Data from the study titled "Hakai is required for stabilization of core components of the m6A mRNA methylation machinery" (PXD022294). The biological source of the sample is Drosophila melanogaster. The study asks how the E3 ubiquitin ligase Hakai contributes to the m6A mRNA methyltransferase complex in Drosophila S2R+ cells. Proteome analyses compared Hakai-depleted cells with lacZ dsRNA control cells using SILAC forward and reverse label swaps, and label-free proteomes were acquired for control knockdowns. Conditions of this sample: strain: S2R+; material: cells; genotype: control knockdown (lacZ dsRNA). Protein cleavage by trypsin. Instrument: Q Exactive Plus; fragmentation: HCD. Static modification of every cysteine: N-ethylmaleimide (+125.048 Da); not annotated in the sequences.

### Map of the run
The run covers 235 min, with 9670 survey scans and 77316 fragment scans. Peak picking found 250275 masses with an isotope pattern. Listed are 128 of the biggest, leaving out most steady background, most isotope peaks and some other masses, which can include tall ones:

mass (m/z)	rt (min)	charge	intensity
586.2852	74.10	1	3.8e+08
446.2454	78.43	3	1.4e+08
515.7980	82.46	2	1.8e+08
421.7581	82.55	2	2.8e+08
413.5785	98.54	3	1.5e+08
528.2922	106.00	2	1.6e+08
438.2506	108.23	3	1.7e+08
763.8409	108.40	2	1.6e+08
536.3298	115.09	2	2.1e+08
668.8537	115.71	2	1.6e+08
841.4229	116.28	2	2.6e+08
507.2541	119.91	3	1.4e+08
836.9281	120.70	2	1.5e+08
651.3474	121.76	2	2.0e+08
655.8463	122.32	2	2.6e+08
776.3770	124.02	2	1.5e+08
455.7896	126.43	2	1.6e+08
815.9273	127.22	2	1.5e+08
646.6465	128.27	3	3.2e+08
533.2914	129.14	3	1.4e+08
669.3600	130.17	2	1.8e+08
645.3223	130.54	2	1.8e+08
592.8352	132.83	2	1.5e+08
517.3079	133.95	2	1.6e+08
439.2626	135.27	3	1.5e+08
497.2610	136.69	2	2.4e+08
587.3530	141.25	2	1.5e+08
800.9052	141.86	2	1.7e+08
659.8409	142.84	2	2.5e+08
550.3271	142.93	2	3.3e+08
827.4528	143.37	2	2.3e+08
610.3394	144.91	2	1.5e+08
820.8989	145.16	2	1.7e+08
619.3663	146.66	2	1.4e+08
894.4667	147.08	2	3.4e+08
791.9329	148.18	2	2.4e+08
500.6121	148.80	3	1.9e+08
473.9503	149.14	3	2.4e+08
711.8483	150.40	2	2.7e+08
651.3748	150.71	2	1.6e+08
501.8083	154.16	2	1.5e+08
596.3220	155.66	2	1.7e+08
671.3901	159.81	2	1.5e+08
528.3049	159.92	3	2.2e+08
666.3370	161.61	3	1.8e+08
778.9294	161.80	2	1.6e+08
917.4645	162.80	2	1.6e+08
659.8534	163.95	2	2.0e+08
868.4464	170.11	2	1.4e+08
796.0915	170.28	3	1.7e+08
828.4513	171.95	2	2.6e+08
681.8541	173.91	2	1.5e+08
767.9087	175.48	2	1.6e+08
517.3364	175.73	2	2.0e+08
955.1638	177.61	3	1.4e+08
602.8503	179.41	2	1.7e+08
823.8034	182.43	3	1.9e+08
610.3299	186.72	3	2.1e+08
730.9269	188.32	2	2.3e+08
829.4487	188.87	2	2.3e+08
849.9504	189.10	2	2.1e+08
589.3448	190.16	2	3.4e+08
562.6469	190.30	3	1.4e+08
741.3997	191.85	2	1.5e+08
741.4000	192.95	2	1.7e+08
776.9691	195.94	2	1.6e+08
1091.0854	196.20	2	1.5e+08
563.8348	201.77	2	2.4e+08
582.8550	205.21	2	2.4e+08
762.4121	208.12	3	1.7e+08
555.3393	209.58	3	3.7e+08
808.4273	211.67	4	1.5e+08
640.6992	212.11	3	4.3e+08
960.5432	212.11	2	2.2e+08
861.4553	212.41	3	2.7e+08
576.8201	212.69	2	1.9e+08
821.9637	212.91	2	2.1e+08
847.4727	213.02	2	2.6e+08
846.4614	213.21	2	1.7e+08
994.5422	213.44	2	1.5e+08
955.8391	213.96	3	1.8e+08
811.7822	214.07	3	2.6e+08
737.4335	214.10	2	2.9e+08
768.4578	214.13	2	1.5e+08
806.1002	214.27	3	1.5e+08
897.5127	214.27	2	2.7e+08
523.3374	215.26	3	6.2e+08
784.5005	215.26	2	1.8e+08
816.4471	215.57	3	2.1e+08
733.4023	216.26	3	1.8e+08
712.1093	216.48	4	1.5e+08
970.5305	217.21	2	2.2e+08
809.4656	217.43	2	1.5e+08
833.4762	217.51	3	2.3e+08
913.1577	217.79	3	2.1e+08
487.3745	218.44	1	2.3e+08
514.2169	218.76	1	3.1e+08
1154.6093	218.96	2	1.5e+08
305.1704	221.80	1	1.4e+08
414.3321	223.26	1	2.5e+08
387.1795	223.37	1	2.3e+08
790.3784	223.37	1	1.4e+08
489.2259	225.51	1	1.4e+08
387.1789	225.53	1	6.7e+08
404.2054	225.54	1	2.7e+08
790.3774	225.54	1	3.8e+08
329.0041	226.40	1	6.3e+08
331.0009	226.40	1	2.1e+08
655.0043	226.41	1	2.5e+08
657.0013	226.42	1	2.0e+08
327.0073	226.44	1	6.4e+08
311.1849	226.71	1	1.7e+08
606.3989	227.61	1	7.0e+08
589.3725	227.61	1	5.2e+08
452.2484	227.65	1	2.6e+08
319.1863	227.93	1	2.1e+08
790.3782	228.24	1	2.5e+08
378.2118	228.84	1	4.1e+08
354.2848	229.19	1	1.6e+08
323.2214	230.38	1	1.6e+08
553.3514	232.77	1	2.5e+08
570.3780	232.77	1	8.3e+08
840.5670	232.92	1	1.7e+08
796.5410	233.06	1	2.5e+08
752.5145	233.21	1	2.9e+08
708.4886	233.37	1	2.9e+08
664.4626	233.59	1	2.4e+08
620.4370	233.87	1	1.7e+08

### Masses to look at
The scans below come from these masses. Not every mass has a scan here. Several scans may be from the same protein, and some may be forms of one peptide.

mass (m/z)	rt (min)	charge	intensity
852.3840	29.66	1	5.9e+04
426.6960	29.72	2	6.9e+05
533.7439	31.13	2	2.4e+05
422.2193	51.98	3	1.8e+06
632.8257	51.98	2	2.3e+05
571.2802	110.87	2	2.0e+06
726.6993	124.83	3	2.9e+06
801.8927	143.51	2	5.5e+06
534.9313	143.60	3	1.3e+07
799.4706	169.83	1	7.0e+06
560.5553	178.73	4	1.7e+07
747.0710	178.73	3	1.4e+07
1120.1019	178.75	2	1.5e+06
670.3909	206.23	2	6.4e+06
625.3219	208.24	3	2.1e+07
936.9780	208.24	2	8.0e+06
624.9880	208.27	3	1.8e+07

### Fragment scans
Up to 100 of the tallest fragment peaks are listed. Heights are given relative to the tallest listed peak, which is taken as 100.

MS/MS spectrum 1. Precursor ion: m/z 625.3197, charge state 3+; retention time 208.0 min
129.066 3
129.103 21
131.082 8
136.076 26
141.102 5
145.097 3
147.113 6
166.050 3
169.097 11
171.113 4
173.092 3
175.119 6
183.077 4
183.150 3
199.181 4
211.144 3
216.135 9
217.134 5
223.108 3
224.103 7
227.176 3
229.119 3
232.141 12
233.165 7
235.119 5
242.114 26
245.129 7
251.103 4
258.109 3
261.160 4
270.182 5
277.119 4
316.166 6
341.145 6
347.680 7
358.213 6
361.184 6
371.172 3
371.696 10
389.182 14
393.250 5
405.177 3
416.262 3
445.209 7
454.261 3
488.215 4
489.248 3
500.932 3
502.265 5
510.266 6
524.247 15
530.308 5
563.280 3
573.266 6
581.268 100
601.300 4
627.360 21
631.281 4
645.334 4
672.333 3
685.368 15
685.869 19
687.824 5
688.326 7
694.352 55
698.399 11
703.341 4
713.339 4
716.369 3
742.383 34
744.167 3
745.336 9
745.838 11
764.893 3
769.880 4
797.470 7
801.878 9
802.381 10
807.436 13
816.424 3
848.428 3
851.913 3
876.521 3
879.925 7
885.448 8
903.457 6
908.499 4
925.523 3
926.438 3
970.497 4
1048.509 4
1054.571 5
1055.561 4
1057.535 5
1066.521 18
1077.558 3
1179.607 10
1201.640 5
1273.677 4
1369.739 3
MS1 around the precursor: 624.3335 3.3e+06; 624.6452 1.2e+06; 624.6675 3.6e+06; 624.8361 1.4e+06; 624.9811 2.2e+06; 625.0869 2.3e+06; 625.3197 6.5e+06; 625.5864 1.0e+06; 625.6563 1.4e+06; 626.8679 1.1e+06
Ranked matches:
* SKPDQFLSYLLGYEGR as its M+1 isotope - 99%
Source protein: RE02581p (Nrd1, Q5U158)
Explained peaks: 136.076 -> Imm-Y, 175.119 -> y1, 216.135 -> b2, 232.141 -> y2, 341.145 -> int. PDQ, 347.680 -> y6++, 361.184 -> y3, 488.215 -> int. PDQF, 524.247 -> y4, 581.268 -> y5, 601.300 -> int. PDQFL, 688.326 -> int. PDQFLS, 694.352 -> y6, 703.341 -> b6, 807.436 -> y7, 816.424 -> b7, 885.448 -> b8-H2O, 903.457 -> b8, 970.497 -> y8, 1048.509 -> b9-H2O, 1057.535 -> y9, 1066.521 -> b9, 1179.607 -> b10

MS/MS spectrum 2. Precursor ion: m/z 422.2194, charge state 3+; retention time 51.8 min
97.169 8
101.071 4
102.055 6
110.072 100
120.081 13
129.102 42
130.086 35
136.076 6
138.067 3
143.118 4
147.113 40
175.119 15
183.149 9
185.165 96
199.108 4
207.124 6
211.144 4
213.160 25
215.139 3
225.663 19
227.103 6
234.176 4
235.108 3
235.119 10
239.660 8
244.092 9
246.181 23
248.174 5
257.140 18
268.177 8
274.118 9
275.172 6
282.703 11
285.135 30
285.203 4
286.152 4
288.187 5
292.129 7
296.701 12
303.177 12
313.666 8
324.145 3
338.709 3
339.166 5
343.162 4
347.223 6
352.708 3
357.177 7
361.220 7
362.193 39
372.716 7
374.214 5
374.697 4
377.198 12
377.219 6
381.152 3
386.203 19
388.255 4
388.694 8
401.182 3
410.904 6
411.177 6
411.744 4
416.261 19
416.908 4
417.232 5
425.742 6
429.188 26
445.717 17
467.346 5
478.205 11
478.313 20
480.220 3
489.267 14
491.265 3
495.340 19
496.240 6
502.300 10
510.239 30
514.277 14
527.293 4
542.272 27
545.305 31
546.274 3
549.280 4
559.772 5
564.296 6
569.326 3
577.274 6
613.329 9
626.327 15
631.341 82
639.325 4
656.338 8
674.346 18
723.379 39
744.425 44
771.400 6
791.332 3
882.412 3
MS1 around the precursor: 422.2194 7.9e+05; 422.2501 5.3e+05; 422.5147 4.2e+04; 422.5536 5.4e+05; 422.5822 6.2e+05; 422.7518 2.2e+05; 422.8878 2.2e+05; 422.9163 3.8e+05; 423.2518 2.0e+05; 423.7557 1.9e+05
Ranked matches:
* HFSGIPHNEVK - 99%
Source protein: RE02581p (Nrd1, Q5U158)
Explained peaks: 102.055 -> Imm-E, 110.072 -> Imm-H, 120.081 -> Imm-F, 129.102 -> y1-H2O, 130.086 -> y1-NH3, 147.113 -> y1, 246.181 -> y2, 257.140 -> a2, 274.118 -> int. FSG-H2O, 285.135 -> b2, 292.129 -> int. FSG, 313.666 -> y5++, 343.162 -> int. NEV, 362.193 -> y6++, 381.152 -> int. HNE, 388.694 -> b7++, 411.177 -> b4-H2O, 429.188 -> b4, 445.717 -> b8++, 478.205 -> int. PHNE, 480.220 -> int. HNEV, 489.267 -> y4, 510.239 -> b9++, 514.277 -> a5, 542.272 -> b5, 559.772 -> b10++, 564.296 -> y10++, 577.274 -> int. PHNEV, 626.327 -> y5, 639.325 -> b6, 723.379 -> y6
Probably mixed in: KRPLPEELQR (3+, m/z 422.58): 175.119 -> y1, 285.203 -> b2, 303.177 -> y2, 416.261 -> y3, 495.340 -> b4, 545.305 -> y4, 674.346 -> y5, 771.400 -> y6

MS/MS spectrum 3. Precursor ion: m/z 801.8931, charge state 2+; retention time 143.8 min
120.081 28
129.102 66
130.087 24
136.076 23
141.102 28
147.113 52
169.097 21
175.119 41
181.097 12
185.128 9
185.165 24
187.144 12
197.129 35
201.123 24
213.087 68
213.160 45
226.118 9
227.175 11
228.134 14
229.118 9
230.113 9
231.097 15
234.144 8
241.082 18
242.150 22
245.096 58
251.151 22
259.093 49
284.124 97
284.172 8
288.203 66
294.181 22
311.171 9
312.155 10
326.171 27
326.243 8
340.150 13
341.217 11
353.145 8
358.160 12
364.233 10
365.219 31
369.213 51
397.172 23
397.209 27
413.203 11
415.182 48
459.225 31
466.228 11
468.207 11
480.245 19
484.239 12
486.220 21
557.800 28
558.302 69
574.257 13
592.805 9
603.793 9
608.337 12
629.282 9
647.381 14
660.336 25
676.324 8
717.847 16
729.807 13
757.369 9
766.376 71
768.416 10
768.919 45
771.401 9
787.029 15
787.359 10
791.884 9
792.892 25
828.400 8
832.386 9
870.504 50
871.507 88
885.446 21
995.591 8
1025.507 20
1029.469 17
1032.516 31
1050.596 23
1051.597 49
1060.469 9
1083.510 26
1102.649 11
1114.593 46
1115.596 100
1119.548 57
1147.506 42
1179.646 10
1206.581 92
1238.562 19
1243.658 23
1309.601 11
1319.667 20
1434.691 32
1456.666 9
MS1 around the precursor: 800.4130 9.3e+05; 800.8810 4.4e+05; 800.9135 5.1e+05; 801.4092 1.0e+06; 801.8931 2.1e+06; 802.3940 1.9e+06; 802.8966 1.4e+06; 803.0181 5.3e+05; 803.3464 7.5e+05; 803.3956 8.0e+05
Ranked matches:
* APDLSSFNYKDAFK - 99%
Source protein: RE02581p (Nrd1, Q5U158)
Explained peaks: 120.081 -> Imm-F, 129.102 -> y1-H2O, 130.087 -> y1-NH3, 136.076 -> Imm-Y, 141.102 -> a2, 147.113 -> y1, 169.097 -> b2, 284.124 -> b3, 294.181 -> y2, 326.171 -> int. PDL, 365.219 -> y3, 369.213 -> a4, 397.209 -> b4, 413.203 -> int. PDLS, 466.228 -> b5-H2O, 480.245 -> y4, 484.239 -> b5, 603.793 -> y10++, 608.337 -> y5, 660.336 -> y11++, 717.847 -> y12++, 757.369 -> y13-H2O++, 766.376 -> y13++, 771.401 -> y6, 792.892 -> precursor-H2O++, 832.386 -> b8, 885.446 -> y7, 1032.516 -> y8, 1119.548 -> y9, 1206.581 -> y10, 1238.562 -> b11, 1309.601 -> b12, 1319.667 -> y11, 1434.691 -> y12, 1456.666 -> b13

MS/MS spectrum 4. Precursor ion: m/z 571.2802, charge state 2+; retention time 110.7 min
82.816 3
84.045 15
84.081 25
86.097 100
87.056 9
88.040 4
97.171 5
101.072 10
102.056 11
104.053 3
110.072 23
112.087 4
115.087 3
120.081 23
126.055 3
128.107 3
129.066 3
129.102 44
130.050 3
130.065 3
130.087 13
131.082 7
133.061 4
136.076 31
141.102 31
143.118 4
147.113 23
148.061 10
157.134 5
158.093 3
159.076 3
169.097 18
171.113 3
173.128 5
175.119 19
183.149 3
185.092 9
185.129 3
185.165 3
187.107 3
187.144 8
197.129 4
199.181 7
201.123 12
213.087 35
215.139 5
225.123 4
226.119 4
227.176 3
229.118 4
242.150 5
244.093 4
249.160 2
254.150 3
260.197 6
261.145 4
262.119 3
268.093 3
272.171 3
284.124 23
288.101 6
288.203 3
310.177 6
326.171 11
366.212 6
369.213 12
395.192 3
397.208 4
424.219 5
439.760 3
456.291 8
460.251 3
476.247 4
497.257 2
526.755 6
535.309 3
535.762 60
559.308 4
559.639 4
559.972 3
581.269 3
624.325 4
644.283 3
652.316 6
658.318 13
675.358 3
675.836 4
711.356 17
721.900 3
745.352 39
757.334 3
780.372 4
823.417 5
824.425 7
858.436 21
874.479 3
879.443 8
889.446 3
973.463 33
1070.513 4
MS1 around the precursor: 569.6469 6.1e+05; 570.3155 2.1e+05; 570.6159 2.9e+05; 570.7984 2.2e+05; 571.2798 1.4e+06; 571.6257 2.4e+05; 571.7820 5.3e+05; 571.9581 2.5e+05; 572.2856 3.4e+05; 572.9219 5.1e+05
Against scan 3, this peptide measures about 461.23 Da lighter. Shared peaks include scan 3's b2, b3, b4 and y1. Moved by the same mass: scan 3's y6 to 310.177 (y2 here), y7 to 424.219 (y3 here), y9 to 658.318 (y5 here), y10 to 745.352 (y6 here), y11 to 858.436 (y7 here).
Ranked matches:
* APDLSSFNYK - 99%
Source protein: RE02581p (Nrd1, Q5U158)
Explained peaks: 84.081 -> Imm-K-NH3, 86.097 -> Imm-L/I, 87.056 -> Imm-N, 88.040 -> Imm-D, 120.081 -> Imm-F, 129.102 -> y1-H2O, 130.087 -> y1-NH3, 136.076 -> Imm-Y, 141.102 -> a2, 147.113 -> y1, 169.097 -> b2, 173.128 -> int. LS-CO, 185.092 -> int. PD-CO, 201.123 -> int. LS, 213.087 -> int. PD, 229.118 -> int. DL, 262.119 -> int. FN, 284.124 -> b3, 310.177 -> y2, 326.171 -> int. PDL, 369.213 -> a4, 397.208 -> b4, 424.219 -> y3, 526.755 -> y9-H2O++, 535.762 -> y9++, 658.318 -> y5, 745.352 -> y6, 858.436 -> y7, 973.463 -> y8, 1070.513 -> y9

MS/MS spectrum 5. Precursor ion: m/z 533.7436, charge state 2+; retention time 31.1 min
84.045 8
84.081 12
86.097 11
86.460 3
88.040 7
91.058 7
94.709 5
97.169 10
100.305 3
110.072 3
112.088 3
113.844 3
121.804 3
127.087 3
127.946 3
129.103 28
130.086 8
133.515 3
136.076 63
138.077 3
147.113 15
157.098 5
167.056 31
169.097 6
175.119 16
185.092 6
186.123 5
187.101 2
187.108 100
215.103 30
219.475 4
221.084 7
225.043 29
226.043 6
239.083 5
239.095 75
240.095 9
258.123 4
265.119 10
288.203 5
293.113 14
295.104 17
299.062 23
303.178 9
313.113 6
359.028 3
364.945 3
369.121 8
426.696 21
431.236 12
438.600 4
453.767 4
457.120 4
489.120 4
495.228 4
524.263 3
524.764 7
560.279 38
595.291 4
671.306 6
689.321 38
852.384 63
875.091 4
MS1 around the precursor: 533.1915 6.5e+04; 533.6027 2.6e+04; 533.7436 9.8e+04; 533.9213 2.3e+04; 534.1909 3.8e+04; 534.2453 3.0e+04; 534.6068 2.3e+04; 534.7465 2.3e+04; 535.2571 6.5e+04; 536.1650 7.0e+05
Ranked matches:
* DVYEEQQR - 99%
Source protein: RE02581p (Nrd1, Q5U158)
Explained peaks: 84.045 -> Imm-E-H2O, 88.040 -> a1, 112.088 -> Imm-R-NH3, 136.076 -> Imm-Y, 175.119 -> y1, 187.108 -> a2, 215.103 -> b2, 265.119 -> int. YE-CO, 293.113 -> int. YE, 303.178 -> y2, 426.696 -> y6++, 431.236 -> y3, 560.279 -> y4, 671.306 -> y5-H2O, 689.321 -> y5, 852.384 -> y6

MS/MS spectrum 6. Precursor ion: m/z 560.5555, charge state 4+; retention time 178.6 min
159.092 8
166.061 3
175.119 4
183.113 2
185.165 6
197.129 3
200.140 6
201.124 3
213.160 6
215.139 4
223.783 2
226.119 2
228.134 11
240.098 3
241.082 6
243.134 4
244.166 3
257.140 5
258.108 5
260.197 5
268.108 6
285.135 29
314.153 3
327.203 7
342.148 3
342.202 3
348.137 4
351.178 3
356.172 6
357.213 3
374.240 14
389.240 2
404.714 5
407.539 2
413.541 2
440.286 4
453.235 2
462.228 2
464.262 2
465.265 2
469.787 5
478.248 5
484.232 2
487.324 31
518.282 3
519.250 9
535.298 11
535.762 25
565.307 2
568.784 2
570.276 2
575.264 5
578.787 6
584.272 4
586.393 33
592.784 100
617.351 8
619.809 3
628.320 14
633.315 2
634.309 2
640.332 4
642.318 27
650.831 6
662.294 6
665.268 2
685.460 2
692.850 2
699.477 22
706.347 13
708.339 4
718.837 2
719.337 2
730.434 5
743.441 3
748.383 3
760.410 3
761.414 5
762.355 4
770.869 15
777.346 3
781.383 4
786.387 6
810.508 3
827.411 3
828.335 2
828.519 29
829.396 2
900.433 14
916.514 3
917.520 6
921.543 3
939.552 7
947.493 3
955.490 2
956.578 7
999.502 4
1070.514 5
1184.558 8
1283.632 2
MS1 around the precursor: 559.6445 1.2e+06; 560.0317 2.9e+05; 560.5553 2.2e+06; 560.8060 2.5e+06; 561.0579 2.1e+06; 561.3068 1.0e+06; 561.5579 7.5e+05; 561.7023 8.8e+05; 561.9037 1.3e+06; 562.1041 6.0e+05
Ranked matches:
* FHAQRPAFDNVQELVLNLK - 99%
Source protein: RE02581p (Nrd1, Q5U158)
Explained peaks: 185.165 -> int. LV-CO, 200.140 -> int. VQ-CO, 213.160 -> int. LV, 215.139 -> int. EL-CO, 228.134 -> int. VQ, 240.098 -> int. QE-H2O, 243.134 -> int. EL, 244.166 -> y4++, 257.140 -> a2, 258.108 -> int. QE, 260.197 -> y2, 285.135 -> b2, 327.203 -> int. VLN, 342.202 -> int. ELV, 356.172 -> b3, 357.213 -> y3-NH3, 374.240 -> y3, 404.714 -> b7++, 440.286 -> int. LVLN, 469.787 -> y8-H2O++, 478.248 -> b8++, 484.232 -> b4, 487.324 -> y4, 535.762 -> b9++, 584.272 -> b10-NH3++, 586.393 -> y5, 592.784 -> b10++, 633.315 -> b11-H2O++, 640.332 -> b5, 642.318 -> b11++, 699.477 -> y6, 706.347 -> b12++, 762.355 -> b13-NH3++, 770.869 -> b13++, 810.508 -> y7-H2O, 827.411 -> b14++, 828.519 -> y7, 939.552 -> y8-NH3, 955.490 -> b8, 956.578 -> y8, 1070.514 -> b9, 1184.558 -> b10, 1283.632 -> b11

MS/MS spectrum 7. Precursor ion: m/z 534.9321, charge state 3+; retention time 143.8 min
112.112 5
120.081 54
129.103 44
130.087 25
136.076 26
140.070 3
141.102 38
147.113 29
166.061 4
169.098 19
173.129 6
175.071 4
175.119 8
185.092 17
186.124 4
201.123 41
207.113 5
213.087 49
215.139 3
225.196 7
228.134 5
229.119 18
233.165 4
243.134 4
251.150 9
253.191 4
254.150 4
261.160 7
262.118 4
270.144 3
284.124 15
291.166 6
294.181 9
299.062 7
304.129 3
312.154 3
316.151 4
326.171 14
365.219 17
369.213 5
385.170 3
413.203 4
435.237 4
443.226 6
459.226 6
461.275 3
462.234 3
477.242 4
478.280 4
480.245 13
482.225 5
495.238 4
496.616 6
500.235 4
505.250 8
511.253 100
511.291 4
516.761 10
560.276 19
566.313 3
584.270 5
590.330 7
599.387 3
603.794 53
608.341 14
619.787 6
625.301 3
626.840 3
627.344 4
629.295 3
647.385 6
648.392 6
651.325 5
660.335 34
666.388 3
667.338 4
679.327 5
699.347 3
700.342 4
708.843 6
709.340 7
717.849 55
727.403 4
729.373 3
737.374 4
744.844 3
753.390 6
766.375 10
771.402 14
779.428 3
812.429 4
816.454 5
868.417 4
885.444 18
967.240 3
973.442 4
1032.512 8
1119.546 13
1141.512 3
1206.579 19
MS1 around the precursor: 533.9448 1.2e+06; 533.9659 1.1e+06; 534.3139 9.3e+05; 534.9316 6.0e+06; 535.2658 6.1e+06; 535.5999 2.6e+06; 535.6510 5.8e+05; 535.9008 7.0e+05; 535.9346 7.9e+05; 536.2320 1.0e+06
Same neutral mass as scan 3, at another charge and at about the same time. Recurring here: scan 3's y7, y8, y9, y10, y10++, y11++, y12++ and y13++.
Ranked matches:
* APDLSSFNYKDAFK - 99%
Source protein: RE02581p (Nrd1, Q5U158)
Explained peaks: 120.081 -> Imm-F, 129.103 -> y1-H2O, 130.087 -> y1-NH3, 136.076 -> Imm-Y, 141.102 -> a2, 147.113 -> y1, 169.098 -> b2, 173.129 -> int. LS-CO, 175.071 -> int. SS, 185.092 -> int. PD-CO, 201.123 -> int. LS, 213.087 -> int. PD, 229.119 -> int. DL, 262.118 -> int. FN, 284.124 -> b3, 294.181 -> y2, 316.151 -> int. DLS, 326.171 -> int. PDL, 365.219 -> y3, 413.203 -> int. PDLS, 443.226 -> y7++, 462.234 -> y4-H2O, 480.245 -> y4, 500.235 -> int. PDLSS, 511.253 -> y13+++, 516.761 -> y8++, 560.276 -> y9++, 590.330 -> y5-H2O, 603.794 -> y10++, 608.341 -> y5, 619.787 -> b11++, 651.325 -> y11-H2O++, 660.335 -> y11++, 708.843 -> y12-H2O++, 709.340 -> y12-NH3++, 717.849 -> y12++, 753.390 -> y6-H2O, 766.375 -> y13++, 771.402 -> y6, 868.417 -> y7-NH3, 885.444 -> y7, 1032.512 -> y8, 1119.546 -> y9, 1206.579 -> y10

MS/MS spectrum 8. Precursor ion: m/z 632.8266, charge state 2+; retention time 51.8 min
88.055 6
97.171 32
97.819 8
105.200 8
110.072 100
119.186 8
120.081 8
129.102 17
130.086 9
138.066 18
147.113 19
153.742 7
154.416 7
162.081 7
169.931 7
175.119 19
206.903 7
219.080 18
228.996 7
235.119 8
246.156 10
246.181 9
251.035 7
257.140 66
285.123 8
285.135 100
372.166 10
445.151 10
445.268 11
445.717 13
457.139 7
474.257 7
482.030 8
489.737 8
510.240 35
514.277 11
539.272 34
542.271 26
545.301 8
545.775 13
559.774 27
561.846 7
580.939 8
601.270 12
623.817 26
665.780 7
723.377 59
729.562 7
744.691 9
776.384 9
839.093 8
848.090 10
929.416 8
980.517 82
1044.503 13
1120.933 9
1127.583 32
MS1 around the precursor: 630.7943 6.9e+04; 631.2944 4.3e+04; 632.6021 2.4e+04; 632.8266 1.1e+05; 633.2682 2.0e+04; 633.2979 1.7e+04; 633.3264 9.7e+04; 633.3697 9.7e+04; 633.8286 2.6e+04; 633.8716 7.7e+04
The same neutral mass as scan 2, at another charge and at about the same time. Shared peaks include that scan's b2, b5, b8++, b9++, b10++, y1, y2 and y6.
Ranked matches:
* HFSGIPHNEVK - 99%
Source protein: RE02581p (Nrd1, Q5U158)
Explained peaks: 110.072 -> Imm-H, 120.081 -> Imm-F, 129.102 -> y1-H2O, 130.086 -> y1-NH3, 147.113 -> y1, 235.119 -> int. PH, 246.181 -> y2, 257.140 -> a2, 285.135 -> b2, 372.166 -> b3, 445.717 -> b8++, 510.240 -> b9++, 514.277 -> a5, 542.271 -> b5, 559.774 -> b10++, 623.817 -> precursor-H2O++, 723.377 -> y6, 776.384 -> b7, 980.517 -> y9, 1127.583 -> y10

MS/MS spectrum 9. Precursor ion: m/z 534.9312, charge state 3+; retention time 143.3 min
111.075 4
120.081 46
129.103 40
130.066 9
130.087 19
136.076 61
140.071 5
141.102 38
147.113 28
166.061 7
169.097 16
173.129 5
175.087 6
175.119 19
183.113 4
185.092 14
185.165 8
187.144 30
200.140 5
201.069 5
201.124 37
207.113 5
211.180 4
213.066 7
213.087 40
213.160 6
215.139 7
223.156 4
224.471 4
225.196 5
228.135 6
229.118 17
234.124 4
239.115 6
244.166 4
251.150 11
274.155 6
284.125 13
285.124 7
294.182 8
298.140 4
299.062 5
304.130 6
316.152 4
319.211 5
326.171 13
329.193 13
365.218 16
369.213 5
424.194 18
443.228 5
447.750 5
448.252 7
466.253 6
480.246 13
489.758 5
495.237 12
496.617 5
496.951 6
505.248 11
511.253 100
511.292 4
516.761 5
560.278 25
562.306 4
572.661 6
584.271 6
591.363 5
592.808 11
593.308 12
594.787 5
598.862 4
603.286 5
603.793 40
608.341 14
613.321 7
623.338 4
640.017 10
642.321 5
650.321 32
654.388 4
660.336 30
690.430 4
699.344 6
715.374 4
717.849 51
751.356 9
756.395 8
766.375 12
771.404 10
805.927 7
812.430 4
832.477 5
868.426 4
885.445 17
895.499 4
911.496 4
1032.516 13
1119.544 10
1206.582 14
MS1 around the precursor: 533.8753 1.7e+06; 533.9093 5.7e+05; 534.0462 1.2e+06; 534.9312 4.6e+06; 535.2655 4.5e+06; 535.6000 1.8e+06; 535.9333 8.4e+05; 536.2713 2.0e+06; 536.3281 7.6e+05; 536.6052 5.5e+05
The same neutral mass as scan 3, at another charge and at about the same time. The peaks in common include scan 3's y7, y8, y9, y10, y10++, y11++, y12++ and y13++.
Ranked matches:
* APDLSSFNYKDAFK - 99%
Source protein: RE02581p (Nrd1, Q5U158)
Explained peaks: 120.081 -> Imm-F, 129.103 -> y1-H2O, 130.087 -> y1-NH3, 136.076 -> Imm-Y, 141.102 -> a2, 147.113 -> y1, 169.097 -> b2, 173.129 -> int. LS-CO, 183.113 -> y3++, 185.092 -> int. PD-CO, 201.124 -> int. LS, 213.087 -> int. PD, 229.118 -> int. DL, 284.125 -> b3, 294.182 -> y2, 298.140 -> int. DLS-H2O, 316.152 -> int. DLS, 326.171 -> int. PDL, 365.218 -> y3, 443.228 -> y7++, 480.246 -> y4, 511.253 -> y13+++, 516.761 -> y8++, 560.278 -> y9++, 594.787 -> y10-H2O++, 603.793 -> y10++, 608.341 -> y5, 660.336 -> y11++, 717.849 -> y12++, 766.375 -> y13++, 771.404 -> y6, 868.426 -> y7-NH3, 885.445 -> y7, 1032.516 -> y8, 1119.544 -> y9, 1206.582 -> y10

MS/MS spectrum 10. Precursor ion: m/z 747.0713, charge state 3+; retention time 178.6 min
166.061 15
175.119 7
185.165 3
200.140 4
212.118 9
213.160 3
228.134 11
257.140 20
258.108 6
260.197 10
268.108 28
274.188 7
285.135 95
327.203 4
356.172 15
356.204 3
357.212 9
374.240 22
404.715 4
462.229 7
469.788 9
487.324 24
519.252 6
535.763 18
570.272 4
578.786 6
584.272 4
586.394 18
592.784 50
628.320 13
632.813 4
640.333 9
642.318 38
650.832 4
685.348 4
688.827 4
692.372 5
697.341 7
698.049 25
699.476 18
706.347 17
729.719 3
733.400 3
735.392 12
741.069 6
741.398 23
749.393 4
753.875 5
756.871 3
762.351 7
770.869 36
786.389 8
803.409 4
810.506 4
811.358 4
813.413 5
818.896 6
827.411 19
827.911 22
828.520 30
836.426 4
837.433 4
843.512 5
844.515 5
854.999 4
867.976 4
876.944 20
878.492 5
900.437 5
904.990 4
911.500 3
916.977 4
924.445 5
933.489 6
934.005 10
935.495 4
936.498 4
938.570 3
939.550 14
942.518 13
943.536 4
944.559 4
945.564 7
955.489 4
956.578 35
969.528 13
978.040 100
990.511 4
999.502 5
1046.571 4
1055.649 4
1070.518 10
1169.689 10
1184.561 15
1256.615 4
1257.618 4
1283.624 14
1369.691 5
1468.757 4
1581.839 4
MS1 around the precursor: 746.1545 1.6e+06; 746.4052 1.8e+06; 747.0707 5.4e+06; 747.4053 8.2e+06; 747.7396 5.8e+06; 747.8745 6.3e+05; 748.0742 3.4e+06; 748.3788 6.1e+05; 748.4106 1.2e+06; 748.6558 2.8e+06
Same neutral mass as scan 6, at another charge and at about the same time. Recurring here: that scan's b14++, y2, y3, y4, y5, y6, y7 and y8.
Ranked matches:
* FHAQRPAFDNVQELVLNLK - 99%
Source protein: RE02581p (Nrd1, Q5U158)
Explained peaks: 185.165 -> int. LV-CO, 200.140 -> int. VQ-CO, 213.160 -> int. LV, 228.134 -> int. VQ, 257.140 -> a2, 258.108 -> int. QE, 260.197 -> y2, 285.135 -> b2, 327.203 -> int. VLN, 356.172 -> b3, 356.204 -> int. AQR, 357.212 -> y3-NH3, 374.240 -> y3, 404.715 -> b7++, 469.788 -> y8-H2O++, 487.324 -> y4, 535.763 -> b9++, 584.272 -> b10-NH3++, 586.394 -> y5, 592.784 -> b10++, 640.333 -> b5, 642.318 -> b11++, 697.341 -> b12-H2O++, 698.049 -> y18+++, 699.476 -> y6, 706.347 -> b12++, 741.069 -> precursor-H2O+++, 741.398 -> precursor-NH3+++, 762.351 -> b13-NH3++, 770.869 -> b13++, 810.506 -> y7-H2O, 818.896 -> b14-NH3++, 827.411 -> b14++, 827.911 -> b14++ isotope, 828.520 -> y7, 876.944 -> b15++, 878.492 -> y15++, 933.489 -> b16++, 934.005 -> y16-NH3++, 938.570 -> y8-H2O, 939.550 -> y8-NH3, 942.518 -> y16++, 955.489 -> b8, 956.578 -> y8, 969.528 -> y17-NH3++, 978.040 -> y17++, 990.511 -> b17++, 1046.571 -> y18++, 1055.649 -> y9, 1070.518 -> b9, 1169.689 -> y10, 1184.561 -> b10, 1283.624 -> b11

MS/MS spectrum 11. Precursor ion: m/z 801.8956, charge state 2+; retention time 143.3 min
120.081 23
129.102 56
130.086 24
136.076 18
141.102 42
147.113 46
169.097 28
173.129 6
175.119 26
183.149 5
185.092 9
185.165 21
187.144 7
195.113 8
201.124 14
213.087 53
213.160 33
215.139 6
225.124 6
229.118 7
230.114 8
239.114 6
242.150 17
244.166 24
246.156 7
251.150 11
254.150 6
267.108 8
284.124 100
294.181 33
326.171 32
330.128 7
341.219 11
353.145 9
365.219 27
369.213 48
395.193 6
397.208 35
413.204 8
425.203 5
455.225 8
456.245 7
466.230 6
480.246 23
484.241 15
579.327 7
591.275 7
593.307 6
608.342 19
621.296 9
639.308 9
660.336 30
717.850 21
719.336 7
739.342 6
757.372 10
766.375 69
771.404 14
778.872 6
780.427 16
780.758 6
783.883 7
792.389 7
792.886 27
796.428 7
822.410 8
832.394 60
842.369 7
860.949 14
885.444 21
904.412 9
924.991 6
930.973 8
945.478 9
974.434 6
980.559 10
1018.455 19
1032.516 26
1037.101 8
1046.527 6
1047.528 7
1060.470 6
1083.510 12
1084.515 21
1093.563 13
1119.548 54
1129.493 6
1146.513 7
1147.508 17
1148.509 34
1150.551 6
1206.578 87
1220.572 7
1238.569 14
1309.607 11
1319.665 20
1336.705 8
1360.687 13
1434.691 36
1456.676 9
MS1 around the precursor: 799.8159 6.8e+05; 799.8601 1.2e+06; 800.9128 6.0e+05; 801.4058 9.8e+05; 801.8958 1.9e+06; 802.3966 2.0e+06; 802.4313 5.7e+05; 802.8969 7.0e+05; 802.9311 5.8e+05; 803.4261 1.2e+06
Same neutral mass as scan 7, in a different charge state and at about the same time. Shared peaks include scan 7's y6, y7, y8, y9, y10, y11++, y12++ and y13++.
Ranked matches:
* APDLSSFNYKDAFK - 99%
Source protein: RE02581p (Nrd1, Q5U158)
Explained peaks: 120.081 -> Imm-F, 129.102 -> y1-H2O, 130.086 -> y1-NH3, 136.076 -> Imm-Y, 141.102 -> a2, 147.113 -> y1, 169.097 -> b2, 173.129 -> int. LS-CO, 185.092 -> int. PD-CO, 201.124 -> int. LS, 213.087 -> int. PD, 229.118 -> int. DL, 284.124 -> b3, 294.181 -> y2, 326.171 -> int. PDL, 365.219 -> y3, 369.213 -> a4, 397.208 -> b4, 413.204 -> int. PDLS, 456.245 -> a5, 466.230 -> b5-H2O, 480.246 -> y4, 484.241 -> b5, 608.342 -> y5, 660.336 -> y11++, 717.850 -> y12++, 757.372 -> y13-H2O++, 766.375 -> y13++, 771.404 -> y6, 792.886 -> precursor-H2O++, 885.444 -> y7, 1032.516 -> y8, 1119.548 -> y9, 1206.578 -> y10, 1238.569 -> b11, 1309.607 -> b12, 1319.665 -> y11, 1434.691 -> y12, 1456.676 -> b13

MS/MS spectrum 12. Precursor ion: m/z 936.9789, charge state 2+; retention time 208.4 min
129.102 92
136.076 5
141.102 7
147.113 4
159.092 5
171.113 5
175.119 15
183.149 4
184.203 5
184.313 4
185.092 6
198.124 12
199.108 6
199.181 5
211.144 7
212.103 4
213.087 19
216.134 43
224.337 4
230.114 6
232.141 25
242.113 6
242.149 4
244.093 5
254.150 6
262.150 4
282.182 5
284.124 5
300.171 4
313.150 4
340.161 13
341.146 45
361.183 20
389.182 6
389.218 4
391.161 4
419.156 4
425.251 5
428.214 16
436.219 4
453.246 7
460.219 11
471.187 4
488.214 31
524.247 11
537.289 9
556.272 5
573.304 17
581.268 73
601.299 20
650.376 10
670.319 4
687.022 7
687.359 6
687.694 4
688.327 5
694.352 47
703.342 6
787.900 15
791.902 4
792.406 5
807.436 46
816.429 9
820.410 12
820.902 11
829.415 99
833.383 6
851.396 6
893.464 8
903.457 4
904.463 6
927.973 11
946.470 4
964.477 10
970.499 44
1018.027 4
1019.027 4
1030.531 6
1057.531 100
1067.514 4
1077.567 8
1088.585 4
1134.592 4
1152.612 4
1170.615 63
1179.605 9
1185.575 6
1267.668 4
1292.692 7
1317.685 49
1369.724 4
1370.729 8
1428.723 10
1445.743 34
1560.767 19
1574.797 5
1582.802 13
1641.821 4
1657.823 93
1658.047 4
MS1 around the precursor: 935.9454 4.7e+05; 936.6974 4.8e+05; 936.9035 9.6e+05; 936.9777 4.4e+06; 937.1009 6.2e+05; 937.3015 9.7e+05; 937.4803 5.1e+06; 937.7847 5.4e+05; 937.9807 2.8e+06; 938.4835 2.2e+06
Ranked matches:
* SKPDQFLSYLLGYEGR - 99%
Source protein: RE02581p (Nrd1, Q5U158)
Explained peaks: 136.076 -> Imm-Y, 171.113 -> int. LG, 175.119 -> y1, 185.092 -> int. PD-CO, 198.124 -> b2-H2O, 199.108 -> b2-NH3, 213.087 -> int. PD, 216.134 -> b2, 232.141 -> y2, 244.093 -> int. DQ, 341.146 -> int. PDQ, 361.183 -> y3, 389.218 -> int. QFL, 391.161 -> int. DQF, 428.214 -> b4, 488.214 -> int. PDQF, 524.247 -> y4, 556.272 -> b5, 581.268 -> y5, 601.299 -> int. PDQFL, 688.327 -> int. PDQFLS, 694.352 -> y6, 703.342 -> b6, 807.436 -> y7, 816.429 -> b7, 820.410 -> y14-H2O++, 820.902 -> y14-NH3++, 829.415 -> y14++, 893.464 -> y15++, 903.457 -> b8, 927.973 -> precursor-H2O++, 970.499 -> y8, 1057.531 -> y9, 1152.612 -> y10-H2O, 1170.615 -> y10, 1179.605 -> b10, 1292.692 -> b11, 1317.685 -> y11, 1428.723 -> y12-NH3, 1445.743 -> y12, 1560.767 -> y13, 1641.821 -> b14, 1657.823 -> y14

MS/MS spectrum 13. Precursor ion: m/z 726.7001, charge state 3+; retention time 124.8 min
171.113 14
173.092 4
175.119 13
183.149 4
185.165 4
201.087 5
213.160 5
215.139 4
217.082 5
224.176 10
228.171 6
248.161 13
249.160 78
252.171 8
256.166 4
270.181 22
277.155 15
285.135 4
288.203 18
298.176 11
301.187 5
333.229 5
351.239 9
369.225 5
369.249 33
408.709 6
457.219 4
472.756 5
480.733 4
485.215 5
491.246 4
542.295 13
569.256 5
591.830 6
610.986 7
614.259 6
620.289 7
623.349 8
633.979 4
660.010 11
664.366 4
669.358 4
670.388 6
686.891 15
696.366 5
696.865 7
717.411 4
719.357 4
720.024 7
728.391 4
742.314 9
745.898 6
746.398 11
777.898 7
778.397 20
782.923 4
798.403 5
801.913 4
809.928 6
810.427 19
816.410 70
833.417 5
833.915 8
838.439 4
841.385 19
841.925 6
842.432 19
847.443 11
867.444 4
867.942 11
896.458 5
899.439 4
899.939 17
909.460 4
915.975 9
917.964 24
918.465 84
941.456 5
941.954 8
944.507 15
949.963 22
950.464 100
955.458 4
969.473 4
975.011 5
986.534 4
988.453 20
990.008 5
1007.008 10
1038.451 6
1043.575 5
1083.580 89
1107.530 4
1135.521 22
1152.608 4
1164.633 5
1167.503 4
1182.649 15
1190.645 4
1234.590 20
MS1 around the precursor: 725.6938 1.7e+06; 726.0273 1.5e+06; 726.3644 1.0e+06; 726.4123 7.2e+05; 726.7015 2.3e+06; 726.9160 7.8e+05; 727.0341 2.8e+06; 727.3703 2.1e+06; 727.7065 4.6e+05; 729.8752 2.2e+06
Ranked matches:
* AEFHEQVFFVKPVENETK - 99%
Source protein: RE02581p (Nrd1, Q5U158)
Explained peaks: 173.092 -> a2, 201.087 -> b2, 248.161 -> y2, 408.709 -> y7++, 457.219 -> a4, 472.756 -> y8++, 485.215 -> b4, 491.246 -> y4, 569.256 -> int. PVENE, 610.986 -> y15+++, 614.259 -> b5, 620.289 -> y5, 660.010 -> y16+++, 669.358 -> y11++, 719.357 -> y6, 742.314 -> b6, 782.923 -> y13++, 798.403 -> y7-H2O, 816.410 -> y7, 838.439 -> y14-H2O++, 841.385 -> b7, 847.443 -> y14++, 915.975 -> y15++, 944.507 -> y8, 988.453 -> b8, 1043.575 -> y9, 1107.530 -> a9, 1135.521 -> b9, 1190.645 -> y10, 1234.590 -> b10

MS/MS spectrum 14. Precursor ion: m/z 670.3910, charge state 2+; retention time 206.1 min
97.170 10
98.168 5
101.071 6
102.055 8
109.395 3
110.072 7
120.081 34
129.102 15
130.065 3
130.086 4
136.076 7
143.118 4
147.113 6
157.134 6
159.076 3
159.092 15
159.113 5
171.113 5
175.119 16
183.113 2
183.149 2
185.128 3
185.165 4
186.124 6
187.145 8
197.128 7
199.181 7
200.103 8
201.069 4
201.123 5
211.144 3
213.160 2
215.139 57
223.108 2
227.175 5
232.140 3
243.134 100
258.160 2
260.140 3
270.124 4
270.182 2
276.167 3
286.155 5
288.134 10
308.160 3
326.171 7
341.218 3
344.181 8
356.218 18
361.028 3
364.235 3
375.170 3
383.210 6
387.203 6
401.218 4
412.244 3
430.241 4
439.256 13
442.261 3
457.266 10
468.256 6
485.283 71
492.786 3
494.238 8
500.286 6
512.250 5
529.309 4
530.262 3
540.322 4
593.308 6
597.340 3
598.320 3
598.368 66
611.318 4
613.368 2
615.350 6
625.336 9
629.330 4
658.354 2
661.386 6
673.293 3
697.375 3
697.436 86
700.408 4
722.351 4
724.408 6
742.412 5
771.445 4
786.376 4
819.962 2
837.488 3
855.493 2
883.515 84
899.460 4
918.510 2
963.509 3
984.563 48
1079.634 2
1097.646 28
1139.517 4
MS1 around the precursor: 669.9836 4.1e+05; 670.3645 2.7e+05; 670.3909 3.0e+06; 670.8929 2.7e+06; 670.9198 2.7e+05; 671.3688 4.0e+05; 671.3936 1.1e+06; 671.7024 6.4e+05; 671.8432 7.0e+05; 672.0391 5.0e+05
Ranked matches:
* LELTWVLPNVR - 99%
Source protein: RE02581p (Nrd1, Q5U158)
Explained peaks: 102.055 -> Imm-E, 159.092 -> Imm-W, 175.119 -> y1, 183.149 -> int. LP-CO, 185.165 -> int. VL-CO, 211.144 -> int. LP, 213.160 -> int. VL, 215.139 -> a2, 243.134 -> b2, 258.160 -> int. WV-CO, 260.140 -> int. TW-CO, 270.124 -> int. TW-H2O, 286.155 -> int. WV, 288.134 -> int. TW, 326.171 -> int. ELT-H2O, 344.181 -> int. ELT, 356.218 -> b3, 383.210 -> int. LTW-H2O, 387.203 -> int. TWV, 401.218 -> int. LTW, 439.256 -> b4-H2O, 442.261 -> y7++, 457.266 -> b4, 468.256 -> y4-NH3, 485.283 -> y4, 492.786 -> y8++, 500.286 -> int. LTWV, 530.262 -> int. ELTW, 540.322 -> y9-H2O++, 598.368 -> y5, 625.336 -> b5-H2O, 661.386 -> precursor-H2O++, 697.436 -> y6, 724.408 -> b6-H2O, 742.412 -> b6, 837.488 -> b7-H2O, 855.493 -> b7, 883.515 -> y7, 984.563 -> y8, 1079.634 -> y9-H2O, 1097.646 -> y9

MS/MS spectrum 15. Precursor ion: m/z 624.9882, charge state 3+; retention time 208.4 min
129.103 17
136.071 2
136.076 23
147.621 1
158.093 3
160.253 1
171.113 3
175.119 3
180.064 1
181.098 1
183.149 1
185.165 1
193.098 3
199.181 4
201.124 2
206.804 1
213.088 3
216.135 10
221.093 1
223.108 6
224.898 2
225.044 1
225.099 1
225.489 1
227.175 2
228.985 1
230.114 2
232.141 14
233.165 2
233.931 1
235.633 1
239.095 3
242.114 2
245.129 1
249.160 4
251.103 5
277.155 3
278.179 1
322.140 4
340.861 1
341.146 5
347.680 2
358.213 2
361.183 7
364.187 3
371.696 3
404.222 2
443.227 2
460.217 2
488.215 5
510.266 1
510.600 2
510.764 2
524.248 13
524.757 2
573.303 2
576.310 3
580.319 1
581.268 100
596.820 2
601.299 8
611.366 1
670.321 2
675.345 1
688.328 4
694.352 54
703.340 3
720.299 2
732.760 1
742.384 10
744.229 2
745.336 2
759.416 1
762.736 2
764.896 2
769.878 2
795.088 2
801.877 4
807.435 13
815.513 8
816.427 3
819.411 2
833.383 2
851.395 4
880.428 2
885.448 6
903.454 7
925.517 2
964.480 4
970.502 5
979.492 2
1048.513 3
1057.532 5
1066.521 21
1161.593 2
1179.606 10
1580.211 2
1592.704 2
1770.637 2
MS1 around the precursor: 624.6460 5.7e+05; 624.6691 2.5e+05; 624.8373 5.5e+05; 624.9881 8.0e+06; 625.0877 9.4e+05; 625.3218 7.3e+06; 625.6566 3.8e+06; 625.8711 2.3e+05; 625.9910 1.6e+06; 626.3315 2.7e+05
The same neutral mass as scan 12, in a different charge state and at about the same time. The peaks in common include that scan's y2, y3, y4, y5, y6, y7, y8 and y9.
Ranked matches:
* SKPDQFLSYLLGYEGR - 99%
Source protein: RE02581p (Nrd1, Q5U158)
Explained peaks: 136.076 -> Imm-Y, 158.093 -> y1-NH3, 171.113 -> int. LG, 175.119 -> y1, 181.098 -> y3++, 193.098 -> int. GY-CO, 199.181 -> int. LL-CO, 201.124 -> int. LS, 213.088 -> int. PD, 216.135 -> b2, 221.093 -> int. GY, 223.108 -> int. SY-CO, 227.175 -> int. LL, 232.141 -> y2, 249.160 -> int. YL-CO, 251.103 -> int. SY, 277.155 -> int. YL, 341.146 -> int. PDQ, 347.680 -> y6++, 361.183 -> y3, 364.187 -> int. LSY, 404.222 -> y7++, 443.227 -> b8-H2O++, 488.215 -> int. PDQF, 524.248 -> y4, 524.757 -> b9-H2O++, 581.268 -> y5, 601.299 -> int. PDQFL, 675.345 -> a6, 688.328 -> int. PDQFLS, 694.352 -> y6, 703.340 -> b6, 807.435 -> y7, 816.427 -> b7, 885.448 -> b8-H2O, 903.454 -> b8, 970.502 -> y8, 1048.513 -> b9-H2O, 1057.532 -> y9, 1066.521 -> b9, 1161.593 -> b10-H2O, 1179.606 -> b10

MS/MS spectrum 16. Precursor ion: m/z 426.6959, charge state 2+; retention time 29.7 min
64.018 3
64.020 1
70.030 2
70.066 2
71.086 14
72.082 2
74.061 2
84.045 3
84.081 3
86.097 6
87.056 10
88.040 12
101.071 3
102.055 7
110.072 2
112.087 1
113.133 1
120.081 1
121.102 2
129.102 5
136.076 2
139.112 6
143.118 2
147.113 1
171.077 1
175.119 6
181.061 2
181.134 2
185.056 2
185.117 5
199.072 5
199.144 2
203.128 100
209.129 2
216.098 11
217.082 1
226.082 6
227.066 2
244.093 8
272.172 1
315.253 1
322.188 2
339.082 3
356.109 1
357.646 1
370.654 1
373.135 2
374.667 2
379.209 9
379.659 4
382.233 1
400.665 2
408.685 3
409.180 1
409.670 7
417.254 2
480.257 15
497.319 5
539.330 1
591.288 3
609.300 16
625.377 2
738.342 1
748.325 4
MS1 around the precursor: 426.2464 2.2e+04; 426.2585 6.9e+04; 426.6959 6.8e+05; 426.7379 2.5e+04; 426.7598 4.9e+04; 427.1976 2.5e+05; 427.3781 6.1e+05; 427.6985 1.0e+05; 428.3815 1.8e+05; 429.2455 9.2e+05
Ranked matches:
* NEETGFR - 99%
Source protein: RE02581p (Nrd1, Q5U158)
Explained peaks: 74.061 -> Imm-T, 84.045 -> Imm-E-H2O, 87.056 -> a1, 102.055 -> Imm-E, 112.087 -> Imm-R-NH3, 120.081 -> Imm-F, 175.119 -> y1, 216.098 -> a2, 226.082 -> b2-H2O, 227.066 -> b2-NH3, 244.093 -> b2, 322.188 -> y2, 356.109 -> b3-NH3, 373.135 -> b3, 379.209 -> y3, 480.257 -> y4, 591.288 -> y5-H2O, 609.300 -> y5, 738.342 -> y6

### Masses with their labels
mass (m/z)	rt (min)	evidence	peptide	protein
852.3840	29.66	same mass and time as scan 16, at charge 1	NEETGFR	Nrd1
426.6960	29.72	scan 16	NEETGFR	Nrd1
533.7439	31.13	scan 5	DVYEEQQR	Nrd1
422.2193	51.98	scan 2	HFSGIPHNEVK	Nrd1
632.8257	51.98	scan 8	HFSGIPHNEVK	Nrd1
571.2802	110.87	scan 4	APDLSSFNYK	Nrd1
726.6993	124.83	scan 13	AEFHEQVFFVKPVENETK	Nrd1
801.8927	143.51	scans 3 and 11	APDLSSFNYKDAFK	Nrd1
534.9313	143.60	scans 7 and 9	APDLSSFNYKDAFK	Nrd1
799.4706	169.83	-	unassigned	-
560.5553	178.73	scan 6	FHAQRPAFDNVQELVLNLK	Nrd1
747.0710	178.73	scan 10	FHAQRPAFDNVQELVLNLK	Nrd1
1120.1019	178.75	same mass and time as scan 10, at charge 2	FHAQRPAFDNVQELVLNLK	Nrd1
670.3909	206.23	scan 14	LELTWVLPNVR	Nrd1
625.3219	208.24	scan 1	SKPDQFLSYLLGYEGR as its M+1 isotope	Nrd1
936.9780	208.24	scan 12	SKPDQFLSYLLGYEGR	Nrd1
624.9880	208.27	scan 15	SKPDQFLSYLLGYEGR	Nrd1

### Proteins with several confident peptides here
- Scans 1, 2, 3, 4, 5, 6, 7, 8, 9, 10, 11, 12, 13, 14, 15 and 16: 9 peptides of RE02581p (Nrd1, Q5U158). These scans cover residues 322-375, 380-395 and 465-498 of its 1147 residues.